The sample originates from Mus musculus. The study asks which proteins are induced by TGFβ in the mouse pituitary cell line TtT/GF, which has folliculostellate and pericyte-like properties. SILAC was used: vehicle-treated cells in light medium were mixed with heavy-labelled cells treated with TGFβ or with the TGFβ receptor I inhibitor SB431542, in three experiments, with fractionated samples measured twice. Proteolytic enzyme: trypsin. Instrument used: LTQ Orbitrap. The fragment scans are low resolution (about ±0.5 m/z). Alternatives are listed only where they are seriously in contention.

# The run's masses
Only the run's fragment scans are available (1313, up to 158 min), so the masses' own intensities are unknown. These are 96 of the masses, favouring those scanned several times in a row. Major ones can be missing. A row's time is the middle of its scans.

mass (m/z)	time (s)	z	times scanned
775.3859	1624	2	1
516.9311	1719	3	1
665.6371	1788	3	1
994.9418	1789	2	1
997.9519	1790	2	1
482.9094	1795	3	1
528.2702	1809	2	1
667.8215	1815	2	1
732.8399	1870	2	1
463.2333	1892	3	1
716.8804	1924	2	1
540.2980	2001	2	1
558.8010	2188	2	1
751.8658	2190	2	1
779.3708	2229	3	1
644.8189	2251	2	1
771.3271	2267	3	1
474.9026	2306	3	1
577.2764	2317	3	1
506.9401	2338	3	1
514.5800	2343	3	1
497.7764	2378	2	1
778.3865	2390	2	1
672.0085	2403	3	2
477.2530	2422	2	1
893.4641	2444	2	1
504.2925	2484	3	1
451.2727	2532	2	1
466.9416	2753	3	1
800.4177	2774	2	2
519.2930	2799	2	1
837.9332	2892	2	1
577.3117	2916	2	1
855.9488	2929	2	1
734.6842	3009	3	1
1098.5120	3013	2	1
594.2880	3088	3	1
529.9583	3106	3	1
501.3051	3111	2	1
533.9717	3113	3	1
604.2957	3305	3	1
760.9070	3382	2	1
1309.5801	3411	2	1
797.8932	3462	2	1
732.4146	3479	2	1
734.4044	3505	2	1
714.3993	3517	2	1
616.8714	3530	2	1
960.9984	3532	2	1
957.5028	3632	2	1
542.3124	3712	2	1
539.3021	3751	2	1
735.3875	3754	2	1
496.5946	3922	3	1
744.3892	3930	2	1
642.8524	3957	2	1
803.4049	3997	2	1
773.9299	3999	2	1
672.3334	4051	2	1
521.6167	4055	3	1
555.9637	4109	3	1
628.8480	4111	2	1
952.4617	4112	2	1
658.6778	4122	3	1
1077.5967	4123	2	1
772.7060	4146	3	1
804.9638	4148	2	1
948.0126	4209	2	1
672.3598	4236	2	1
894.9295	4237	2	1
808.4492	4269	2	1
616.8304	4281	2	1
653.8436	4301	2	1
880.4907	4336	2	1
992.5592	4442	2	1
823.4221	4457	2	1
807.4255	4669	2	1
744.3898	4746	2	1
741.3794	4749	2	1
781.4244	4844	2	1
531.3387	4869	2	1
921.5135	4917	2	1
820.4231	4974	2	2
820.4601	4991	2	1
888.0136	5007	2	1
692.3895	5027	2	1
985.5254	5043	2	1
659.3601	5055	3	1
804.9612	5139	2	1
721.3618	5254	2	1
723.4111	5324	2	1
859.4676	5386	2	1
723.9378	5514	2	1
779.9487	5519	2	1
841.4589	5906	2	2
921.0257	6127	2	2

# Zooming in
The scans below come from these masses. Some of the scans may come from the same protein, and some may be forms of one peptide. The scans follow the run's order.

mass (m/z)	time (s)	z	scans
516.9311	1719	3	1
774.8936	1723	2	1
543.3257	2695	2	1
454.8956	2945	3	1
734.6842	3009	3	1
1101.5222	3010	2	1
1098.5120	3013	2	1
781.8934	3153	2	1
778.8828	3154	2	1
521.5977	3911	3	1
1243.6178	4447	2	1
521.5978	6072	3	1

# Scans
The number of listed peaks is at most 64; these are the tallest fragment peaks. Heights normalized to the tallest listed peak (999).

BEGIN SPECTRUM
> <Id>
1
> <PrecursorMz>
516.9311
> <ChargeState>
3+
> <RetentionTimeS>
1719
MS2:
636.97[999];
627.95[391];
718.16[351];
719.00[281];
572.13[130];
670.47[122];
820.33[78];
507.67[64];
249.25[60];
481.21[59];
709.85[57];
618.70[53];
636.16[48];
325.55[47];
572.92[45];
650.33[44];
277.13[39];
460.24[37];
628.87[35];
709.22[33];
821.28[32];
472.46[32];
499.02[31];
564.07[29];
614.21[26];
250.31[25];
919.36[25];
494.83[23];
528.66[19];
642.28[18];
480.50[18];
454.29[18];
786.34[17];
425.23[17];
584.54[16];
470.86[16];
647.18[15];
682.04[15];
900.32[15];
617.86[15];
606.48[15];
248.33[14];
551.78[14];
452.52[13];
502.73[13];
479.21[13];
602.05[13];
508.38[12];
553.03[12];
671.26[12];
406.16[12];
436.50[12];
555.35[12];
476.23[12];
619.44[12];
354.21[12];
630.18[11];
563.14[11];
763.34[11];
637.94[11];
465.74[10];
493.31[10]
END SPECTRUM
Interpretation: IYESHVGISSHEGK[Label:13C(6)]
Assignment confidence: 0.99
Matched peaks: 636.97 = y12++, 627.95 = y12-H2O++, 718.16 = y13++, 572.13 = y11++, 670.47 = b12++, 820.33 = y8, 650.33 = y6, 277.13 = b2, 460.24 = y9++, 821.28 = y8 13C, 919.36 = y9

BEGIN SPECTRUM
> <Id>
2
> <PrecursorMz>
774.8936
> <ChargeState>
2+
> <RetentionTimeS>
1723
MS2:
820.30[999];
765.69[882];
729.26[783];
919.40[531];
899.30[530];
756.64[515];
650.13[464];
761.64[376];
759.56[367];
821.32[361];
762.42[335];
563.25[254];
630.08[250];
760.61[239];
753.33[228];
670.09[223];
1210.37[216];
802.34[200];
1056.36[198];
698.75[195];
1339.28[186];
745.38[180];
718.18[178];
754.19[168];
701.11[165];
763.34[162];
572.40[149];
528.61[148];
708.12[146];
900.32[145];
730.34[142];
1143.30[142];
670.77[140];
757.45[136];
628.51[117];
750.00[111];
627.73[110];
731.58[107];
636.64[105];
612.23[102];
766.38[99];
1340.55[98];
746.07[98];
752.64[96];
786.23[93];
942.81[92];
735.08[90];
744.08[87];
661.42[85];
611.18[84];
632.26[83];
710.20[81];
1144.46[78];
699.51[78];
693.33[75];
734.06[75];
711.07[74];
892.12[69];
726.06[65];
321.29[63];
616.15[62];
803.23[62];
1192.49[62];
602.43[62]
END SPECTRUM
Same neutral mass as scan 1, at another charge and at about the same time. Shared peaks include that scan's y6, y8, y9, y11++, y12++ and y13++.
Interpretation: IYESHVGISSHEGK[Label:13C(6)]
Assignment confidence: 0.99
Matched peaks: 820.30 = y8, 765.69 = prec-H2O++, 729.26 = b6, 919.40 = y9, 899.30 = b8, 650.13 = y6, 821.32 = y8 13C, 563.25 = y5, 630.08 = b5, 1210.37 = b11, 802.34 = y8-H2O, 1056.36 = y10, 1339.28 = b12, 718.18 = y13++, 701.11 = a6, 572.40 = y11++, 528.61 = y10++, 900.32 = b8 13C, 730.34 = b6 13C, 1143.30 = y11, 636.64 = y12++, 612.23 = b5-H2O, 786.23 = b7, 1144.46 = y11 13C, 1192.49 = b11-H2O

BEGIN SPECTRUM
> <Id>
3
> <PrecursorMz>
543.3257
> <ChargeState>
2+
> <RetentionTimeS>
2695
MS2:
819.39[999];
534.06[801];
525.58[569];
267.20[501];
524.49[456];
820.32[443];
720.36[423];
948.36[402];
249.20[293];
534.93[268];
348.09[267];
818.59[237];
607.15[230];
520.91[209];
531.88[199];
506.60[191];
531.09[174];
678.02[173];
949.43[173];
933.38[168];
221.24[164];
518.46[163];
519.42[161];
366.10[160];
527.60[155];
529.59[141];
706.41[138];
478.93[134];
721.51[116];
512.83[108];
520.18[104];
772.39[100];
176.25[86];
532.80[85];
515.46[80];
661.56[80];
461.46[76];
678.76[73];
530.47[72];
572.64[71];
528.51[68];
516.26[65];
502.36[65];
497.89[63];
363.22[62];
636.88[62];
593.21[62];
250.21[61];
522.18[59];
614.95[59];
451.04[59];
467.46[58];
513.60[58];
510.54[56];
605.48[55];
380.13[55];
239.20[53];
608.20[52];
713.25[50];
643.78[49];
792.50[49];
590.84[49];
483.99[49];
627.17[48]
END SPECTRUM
Interpretation: HEVININLK[Label:13C(6)]
Assignment confidence: 0.99
Matched peaks: 819.39 = y7, 534.06 = prec-H2O++, 267.20 = b2, 720.36 = y6, 948.36 = y8, 348.09 = b3-H2O, 607.15 = y5, 949.43 = y8 13C, 933.38 = b8, 366.10 = b3, 706.41 = b6, 721.51 = y6 13C, 363.22 = y3-NH3, 593.21 = b5, 380.13 = y3, 608.20 = y5 13C

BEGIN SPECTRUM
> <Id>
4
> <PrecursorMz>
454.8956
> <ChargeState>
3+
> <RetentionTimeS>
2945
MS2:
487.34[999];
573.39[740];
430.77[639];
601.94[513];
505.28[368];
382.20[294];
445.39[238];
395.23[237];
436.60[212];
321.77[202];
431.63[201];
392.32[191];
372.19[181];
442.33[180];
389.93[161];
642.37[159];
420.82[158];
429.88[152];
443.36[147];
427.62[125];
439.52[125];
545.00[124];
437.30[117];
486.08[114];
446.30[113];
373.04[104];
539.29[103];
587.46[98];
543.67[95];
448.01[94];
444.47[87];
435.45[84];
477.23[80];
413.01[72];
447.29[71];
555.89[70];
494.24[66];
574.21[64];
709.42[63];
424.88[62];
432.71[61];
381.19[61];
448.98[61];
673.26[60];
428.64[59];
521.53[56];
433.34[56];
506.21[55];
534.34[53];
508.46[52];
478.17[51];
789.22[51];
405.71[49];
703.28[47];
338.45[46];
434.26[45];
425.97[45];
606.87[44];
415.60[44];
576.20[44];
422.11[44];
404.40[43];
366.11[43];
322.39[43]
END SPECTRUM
Interpretation: C[Carbamidomethyl]GGDIAFHLNPR[Label:13C(6)]
Assignment confidence: 0.99
Matched peaks: 487.34 = y8++, 573.39 = y10++, 430.77 = y7++, 601.94 = y11++, 505.28 = y4, 395.23 = y6++, 321.77 = y5++, 392.32 = y3, 389.93 = b4, 642.37 = y5, 420.82 = b8-H2O++, 429.88 = b8++, 545.00 = y9++, 506.21 = y4 13C

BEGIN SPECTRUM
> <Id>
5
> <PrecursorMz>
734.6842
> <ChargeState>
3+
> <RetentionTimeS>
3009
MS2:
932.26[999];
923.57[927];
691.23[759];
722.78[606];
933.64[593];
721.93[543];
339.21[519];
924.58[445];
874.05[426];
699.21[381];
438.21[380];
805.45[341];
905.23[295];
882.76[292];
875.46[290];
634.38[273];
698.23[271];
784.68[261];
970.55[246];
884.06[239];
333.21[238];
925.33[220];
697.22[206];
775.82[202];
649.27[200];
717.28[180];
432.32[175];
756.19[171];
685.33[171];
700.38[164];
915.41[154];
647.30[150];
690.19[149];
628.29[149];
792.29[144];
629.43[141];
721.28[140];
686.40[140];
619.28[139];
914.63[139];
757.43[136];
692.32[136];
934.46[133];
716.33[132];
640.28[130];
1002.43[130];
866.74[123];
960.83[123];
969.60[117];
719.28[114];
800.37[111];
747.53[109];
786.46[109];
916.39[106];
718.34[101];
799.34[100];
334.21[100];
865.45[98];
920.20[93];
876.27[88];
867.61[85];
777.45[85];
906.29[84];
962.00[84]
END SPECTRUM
Interpretation: NMVHPNVIC[Carbamidomethyl]DGC[Carbamidomethyl]NGPVVGTR[Label:13C(6)]
Assignment confidence: 0.90
Matched peaks: 932.26 = b17++, 923.57 = b17-H2O++, 339.21 = y3, 874.05 = b16-H2O++, 699.21 = b12++, 438.21 = y4, 805.45 = y8, 882.76 = b16++, 634.38 = y6, 649.27 = y12++, 756.19 = b13++, 792.29 = b7, 619.28 = b11++, 960.83 = b18++

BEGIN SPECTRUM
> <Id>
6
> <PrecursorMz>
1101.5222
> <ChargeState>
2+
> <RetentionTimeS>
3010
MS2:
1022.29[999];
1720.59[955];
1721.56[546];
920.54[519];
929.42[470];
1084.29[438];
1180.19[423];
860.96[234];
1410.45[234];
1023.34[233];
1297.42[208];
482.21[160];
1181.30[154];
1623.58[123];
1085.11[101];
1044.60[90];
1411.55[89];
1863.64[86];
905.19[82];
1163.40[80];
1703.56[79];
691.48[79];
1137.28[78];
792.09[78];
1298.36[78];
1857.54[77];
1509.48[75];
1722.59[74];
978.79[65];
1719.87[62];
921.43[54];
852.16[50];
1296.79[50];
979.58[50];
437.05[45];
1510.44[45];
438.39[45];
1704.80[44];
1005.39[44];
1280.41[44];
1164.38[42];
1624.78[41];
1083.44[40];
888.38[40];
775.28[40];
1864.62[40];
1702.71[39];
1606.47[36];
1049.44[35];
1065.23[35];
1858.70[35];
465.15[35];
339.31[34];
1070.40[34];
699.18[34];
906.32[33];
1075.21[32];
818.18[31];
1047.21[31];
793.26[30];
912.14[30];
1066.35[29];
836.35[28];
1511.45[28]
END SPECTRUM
Interpretation: NMVHPNVIC[Carbamidomethyl]DGC[Carbamidomethyl]NGPVVGTR[Label:13C(6)]
Assignment confidence: 0.99
Matched peaks: 1022.29 = y10, 1720.59 = y16, 1721.56 = y16 13C, 920.54 = y17-H2O++, 929.42 = y17++, 1180.19 = b10, 860.96 = y16++, 1410.45 = y13, 1023.34 = y10 13C, 1297.42 = y12, 482.21 = b4, 1181.30 = b10 13C, 1623.58 = y15, 1044.60 = y19++, 1411.55 = y13 13C, 1863.64 = b17, 905.19 = b8, 1163.40 = b10-NH3, 1703.56 = y16-NH3, 1137.28 = y11, 792.09 = b7, 1298.36 = y12 13C, 1857.54 = y17, 1509.48 = y14, 978.79 = y18++, 1510.44 = y14 13C, 1005.39 = y10-NH3, 1280.41 = y12-NH3, 1164.38 = b10-NH3 13C, 1624.78 = y15 13C, 888.38 = b8-NH3, 775.28 = b7-NH3, 1864.62 = b17 13C, 1702.71 = y16-H2O, 1606.47 = y15-NH3, 1065.23 = b9, 1858.70 = y17 13C, 465.15 = b4-NH3, 906.32 = b8 13C, 1047.21 = b9-H2O, 793.26 = b7 13C, 1066.35 = b9 13C

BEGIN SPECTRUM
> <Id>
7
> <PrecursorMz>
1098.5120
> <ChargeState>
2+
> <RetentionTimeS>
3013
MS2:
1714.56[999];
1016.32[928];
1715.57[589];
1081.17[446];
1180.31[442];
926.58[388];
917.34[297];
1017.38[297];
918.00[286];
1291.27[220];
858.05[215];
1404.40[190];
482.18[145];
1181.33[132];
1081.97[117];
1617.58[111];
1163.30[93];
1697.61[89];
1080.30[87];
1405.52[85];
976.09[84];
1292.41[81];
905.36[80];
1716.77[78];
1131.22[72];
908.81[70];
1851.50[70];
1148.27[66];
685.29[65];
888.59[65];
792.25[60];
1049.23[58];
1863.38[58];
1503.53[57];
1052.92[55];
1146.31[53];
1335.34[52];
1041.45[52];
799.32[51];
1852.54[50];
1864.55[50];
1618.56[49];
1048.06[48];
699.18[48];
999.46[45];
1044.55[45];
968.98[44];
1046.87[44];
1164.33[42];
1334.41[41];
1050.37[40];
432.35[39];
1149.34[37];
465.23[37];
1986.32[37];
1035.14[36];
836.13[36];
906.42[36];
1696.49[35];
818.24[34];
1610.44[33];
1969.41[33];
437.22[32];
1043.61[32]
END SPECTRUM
Compared with scan 6, this peptide measures about 6.02 Da lighter. The peaks in common include that scan's b4, b7, b8 and b10. Shifted by that mass: scan 6's y10 to 1016.32, y11 to 1131.22, y12 to 1291.27, y13 to 1404.40, y14 to 1503.53.
Interpretation: NMVHPNVIC[Carbamidomethyl]DGC[Carbamidomethyl]NGPVVGTR
Assignment confidence: 0.99
Matched peaks: 1714.56 = y16, 1016.32 = y10, 1715.57 = y16 13C, 1180.31 = b10, 926.58 = y17++, 917.34 = y17-H2O++, 1017.38 = y10 13C, 1291.27 = y12, 858.05 = y16++, 1404.40 = y13, 482.18 = b4, 1181.33 = b10 13C, 1617.58 = y15, 1163.30 = b10-NH3, 1697.61 = y16-NH3, 1405.52 = y13 13C, 976.09 = y18++, 1292.41 = y12 13C, 905.36 = b8, 1131.22 = y11, 685.29 = y7, 792.25 = b7, 1503.53 = y14, 1041.45 = y19++, 799.32 = y8, 1618.56 = y15 13C, 699.18 = b12++, 1164.33 = b10-NH3 13C, 906.42 = b8 13C

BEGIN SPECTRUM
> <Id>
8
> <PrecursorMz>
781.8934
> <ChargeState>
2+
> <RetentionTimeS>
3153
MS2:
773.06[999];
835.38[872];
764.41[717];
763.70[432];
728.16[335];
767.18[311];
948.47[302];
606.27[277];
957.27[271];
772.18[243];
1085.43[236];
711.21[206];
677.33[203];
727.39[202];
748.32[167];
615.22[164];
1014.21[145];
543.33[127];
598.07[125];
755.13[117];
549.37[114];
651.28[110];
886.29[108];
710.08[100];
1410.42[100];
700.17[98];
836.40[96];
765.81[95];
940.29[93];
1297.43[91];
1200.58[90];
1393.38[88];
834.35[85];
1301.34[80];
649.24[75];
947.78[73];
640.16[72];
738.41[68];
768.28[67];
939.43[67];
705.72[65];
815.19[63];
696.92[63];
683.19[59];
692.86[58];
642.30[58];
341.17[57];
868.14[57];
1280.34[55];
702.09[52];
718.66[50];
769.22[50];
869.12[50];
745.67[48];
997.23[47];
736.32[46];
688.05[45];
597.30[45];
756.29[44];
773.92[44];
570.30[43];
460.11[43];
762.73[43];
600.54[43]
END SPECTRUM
Interpretation: C[Carbamidomethyl]TTDHISAAGPWLK[Label:13C(6)]
Assignment confidence: 0.99
Matched peaks: 773.06 = prec-H2O++, 835.38 = y8, 728.16 = b6, 948.47 = y9, 606.27 = y5, 957.27 = b9, 1085.43 = y10, 711.21 = b6-NH3, 677.33 = y6, 748.32 = y7, 615.22 = b5, 1014.21 = b10, 543.33 = y10++, 598.07 = b5-NH3, 549.37 = y4, 651.28 = y12++, 886.29 = b8, 710.08 = b6-H2O, 1410.42 = b13, 700.17 = a6, 836.40 = y8 13C, 1297.43 = b12, 1200.58 = y11, 649.24 = b12++, 939.43 = b9-H2O, 705.72 = b13++, 815.19 = b7, 692.86 = y13-H2O++, 642.30 = y12-H2O++, 460.11 = b4-H2O

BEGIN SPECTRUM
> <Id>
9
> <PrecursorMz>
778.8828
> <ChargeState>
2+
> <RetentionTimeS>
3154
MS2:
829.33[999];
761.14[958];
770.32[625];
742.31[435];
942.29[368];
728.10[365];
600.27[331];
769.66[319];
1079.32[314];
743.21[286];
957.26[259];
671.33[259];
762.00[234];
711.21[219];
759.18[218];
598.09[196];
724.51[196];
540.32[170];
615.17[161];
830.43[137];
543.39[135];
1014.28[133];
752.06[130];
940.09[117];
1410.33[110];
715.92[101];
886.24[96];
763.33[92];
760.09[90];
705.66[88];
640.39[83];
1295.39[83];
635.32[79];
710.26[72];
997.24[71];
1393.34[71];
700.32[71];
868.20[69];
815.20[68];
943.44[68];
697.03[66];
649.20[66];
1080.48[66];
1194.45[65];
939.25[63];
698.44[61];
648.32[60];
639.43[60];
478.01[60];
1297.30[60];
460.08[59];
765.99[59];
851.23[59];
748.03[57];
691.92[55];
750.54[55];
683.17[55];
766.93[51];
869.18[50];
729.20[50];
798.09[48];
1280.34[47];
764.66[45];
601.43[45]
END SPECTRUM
Against scan 8, this peptide measures about 6.02 Da lighter. The peaks in common include scan 8's b6, b7, b8, b9, b10, b12, b13 and b13++. Moved by the same mass: that scan's y4 to 543.39, y5 to 600.27, y6 to 671.33, y7 to 742.31, y8 to 829.33.
Interpretation: C[Carbamidomethyl]TTDHISAAGPWLK
Assignment confidence: 0.99
Matched peaks: 829.33 = y8, 742.31 = y7, 942.29 = y9, 728.10 = b6, 600.27 = y5, 769.66 = prec-H2O++, 1079.32 = y10, 957.26 = b9, 671.33 = y6, 598.09 = y11++ or b5-NH3, 540.32 = y10++, 615.17 = b5, 830.43 = y8 13C, 543.39 = y4, 1014.28 = b10, 1410.33 = b13, 886.24 = b8, 705.66 = b13++, 1295.39 = y12, 710.26 = b6-H2O, 700.32 = a6, 868.20 = b8-H2O, 815.20 = b7, 943.44 = y9 13C, 1080.48 = y10 13C, 1194.45 = y11, 939.25 = b9-H2O, 648.32 = y12++, 478.01 = b4, 1297.30 = b12, 460.08 = b4-H2O, 729.20 = b6 13C, 601.43 = y5 13C

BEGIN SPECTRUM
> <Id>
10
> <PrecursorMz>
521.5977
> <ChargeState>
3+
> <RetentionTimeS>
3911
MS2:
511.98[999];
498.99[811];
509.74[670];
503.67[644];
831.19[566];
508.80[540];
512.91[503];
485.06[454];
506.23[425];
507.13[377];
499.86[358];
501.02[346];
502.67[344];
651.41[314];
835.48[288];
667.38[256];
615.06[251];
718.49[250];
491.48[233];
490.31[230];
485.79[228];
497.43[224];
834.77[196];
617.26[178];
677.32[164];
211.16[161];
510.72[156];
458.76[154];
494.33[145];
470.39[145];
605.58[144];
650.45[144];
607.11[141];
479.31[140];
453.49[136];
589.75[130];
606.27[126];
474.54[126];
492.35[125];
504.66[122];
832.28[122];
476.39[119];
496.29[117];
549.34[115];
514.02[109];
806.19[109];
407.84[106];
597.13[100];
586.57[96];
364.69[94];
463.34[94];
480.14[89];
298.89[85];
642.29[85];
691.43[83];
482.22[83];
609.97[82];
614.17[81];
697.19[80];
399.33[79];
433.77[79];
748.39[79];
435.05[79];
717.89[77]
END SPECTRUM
The same neutral mass as scan 8, in a different charge state, but 13 min later. The peaks in common include that scan's b5, y4, y5, y6, y7, y8 and y12++.
Interpretation: C[Carbamidomethyl]TTDHISAAGPWLK[Label:13C(6)]
Assignment confidence: 0.99
Matched peaks: 651.41 = y12++, 835.48 = y8, 615.06 = b5, 677.32 = y6, 479.31 = b9++, 606.27 = y5, 549.34 = y4, 597.13 = b5-H2O, 364.69 = b6++, 399.33 = b7-H2O++, 748.39 = y7

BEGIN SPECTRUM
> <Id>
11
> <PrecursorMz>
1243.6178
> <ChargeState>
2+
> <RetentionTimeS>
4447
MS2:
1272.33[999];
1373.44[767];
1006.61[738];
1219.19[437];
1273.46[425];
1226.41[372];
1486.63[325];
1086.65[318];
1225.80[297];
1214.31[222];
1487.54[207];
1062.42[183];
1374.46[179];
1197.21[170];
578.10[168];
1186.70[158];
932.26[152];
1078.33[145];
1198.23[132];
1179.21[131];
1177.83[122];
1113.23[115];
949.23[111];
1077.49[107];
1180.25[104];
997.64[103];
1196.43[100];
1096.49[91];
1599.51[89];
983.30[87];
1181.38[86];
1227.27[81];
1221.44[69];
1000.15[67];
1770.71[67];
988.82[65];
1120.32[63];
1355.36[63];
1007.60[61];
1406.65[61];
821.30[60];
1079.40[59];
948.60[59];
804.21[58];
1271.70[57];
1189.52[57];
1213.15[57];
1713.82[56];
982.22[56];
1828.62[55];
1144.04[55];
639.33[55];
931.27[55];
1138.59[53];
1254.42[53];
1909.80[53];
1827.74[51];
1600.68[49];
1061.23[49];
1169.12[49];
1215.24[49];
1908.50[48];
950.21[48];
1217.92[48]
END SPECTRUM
Interpretation: NSLC[Carbamidomethyl]PSGGNILTPLLQQDC[Carbamidomethyl]HQK[Label:13C(6)]
Assignment confidence: 0.99
Matched peaks: 1272.33 = y10, 1373.44 = y11, 1006.61 = y18++, 1273.46 = y10 13C, 1486.63 = y12, 1086.65 = y19++, 1214.31 = b12, 1487.54 = y12 13C, 1062.42 = y8, 1374.46 = y11 13C, 1197.21 = b12-NH3, 578.10 = y4, 1186.70 = y21++, 932.26 = y7-NH3, 1198.23 = b12-NH3 13C, 1113.23 = b11, 949.23 = y7, 1077.49 = y19-H2O++, 1196.43 = b12-H2O, 1096.49 = b11-NH3, 1599.51 = y13, 983.30 = b10-NH3, 1000.15 = b10, 1770.71 = y15, 1355.36 = y11-H2O, 1406.65 = b14-H2O, 821.30 = y6, 804.21 = y6-NH3, 1713.82 = y14, 982.22 = b10-H2O, 1828.62 = y16 13C, 931.27 = y7-H2O, 1254.42 = y10-H2O, 1827.74 = y16, 1600.68 = y13 13C, 1215.24 = b12 13C, 950.21 = y7 13C

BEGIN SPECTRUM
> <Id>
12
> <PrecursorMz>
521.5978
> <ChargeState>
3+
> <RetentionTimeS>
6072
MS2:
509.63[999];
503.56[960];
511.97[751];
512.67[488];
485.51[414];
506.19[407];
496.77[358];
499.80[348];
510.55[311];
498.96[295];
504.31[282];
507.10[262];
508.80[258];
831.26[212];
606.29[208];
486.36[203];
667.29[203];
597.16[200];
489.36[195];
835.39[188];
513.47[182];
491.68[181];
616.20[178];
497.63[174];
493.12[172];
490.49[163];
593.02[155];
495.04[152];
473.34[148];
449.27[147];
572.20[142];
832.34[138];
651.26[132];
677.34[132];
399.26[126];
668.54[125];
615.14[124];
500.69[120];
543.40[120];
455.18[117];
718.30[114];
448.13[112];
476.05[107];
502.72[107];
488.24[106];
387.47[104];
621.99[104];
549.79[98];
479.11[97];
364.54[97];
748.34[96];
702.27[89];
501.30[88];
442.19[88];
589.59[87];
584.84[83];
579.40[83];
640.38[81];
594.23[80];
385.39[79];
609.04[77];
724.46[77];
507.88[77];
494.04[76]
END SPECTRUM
Same precursor as scan 10, but 36 min later. Recurring here: that scan's b5, y5, y6, y7 and y8.
Interpretation: C[Carbamidomethyl]TTDHISAAGPWLK[Label:13C(6)]
Assignment confidence: 0.85
Matched peaks: 606.29 = y5, 835.39 = y8, 677.34 = y6, 615.14 = b5, 543.40 = y10++, 748.34 = y7

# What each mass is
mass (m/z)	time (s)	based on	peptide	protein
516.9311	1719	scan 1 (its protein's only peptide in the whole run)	IYESHVGISSHEGK[Label:13C(6)]	Gbe1 (rests on one peptide)
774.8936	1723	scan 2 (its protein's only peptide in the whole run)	IYESHVGISSHEGK[Label:13C(6)]	Gbe1 (rests on one peptide)
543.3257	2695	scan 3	HEVININLK[Label:13C(6)]	Gsto1 (or a close relative)
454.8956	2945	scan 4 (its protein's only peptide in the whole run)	C[Carbamidomethyl]GGDIAFHLNPR[Label:13C(6)]	Lgals9 (rests on one peptide)
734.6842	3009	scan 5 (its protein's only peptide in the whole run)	NMVHPNVIC[Carbamidomethyl]DGC[Carbamidomethyl]NGPVVGTR[Label:13C(6)]	Sqstm1 (rests on one peptide)
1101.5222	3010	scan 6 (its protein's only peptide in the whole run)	NMVHPNVIC[Carbamidomethyl]DGC[Carbamidomethyl]NGPVVGTR[Label:13C(6)]	Sqstm1 (rests on one peptide)
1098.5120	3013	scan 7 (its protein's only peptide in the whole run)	NMVHPNVIC[Carbamidomethyl]DGC[Carbamidomethyl]NGPVVGTR	Sqstm1 (rests on one peptide)
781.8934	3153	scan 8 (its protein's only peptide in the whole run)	C[Carbamidomethyl]TTDHISAAGPWLK[Label:13C(6)]	Aco2 (rests on one peptide)
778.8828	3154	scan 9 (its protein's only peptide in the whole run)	C[Carbamidomethyl]TTDHISAAGPWLK	Aco2 (rests on one peptide)
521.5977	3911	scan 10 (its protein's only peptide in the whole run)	C[Carbamidomethyl]TTDHISAAGPWLK[Label:13C(6)]	Aco2 (rests on one peptide)
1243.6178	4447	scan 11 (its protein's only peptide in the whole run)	NSLC[Carbamidomethyl]PSGGNILTPLLQQDC[Carbamidomethyl]HQK[Label:13C(6)]	Cd81 (rests on one peptide)
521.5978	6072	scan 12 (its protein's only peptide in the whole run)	C[Carbamidomethyl]TTDHISAAGPWLK[Label:13C(6)]	Aco2 (rests on one peptide)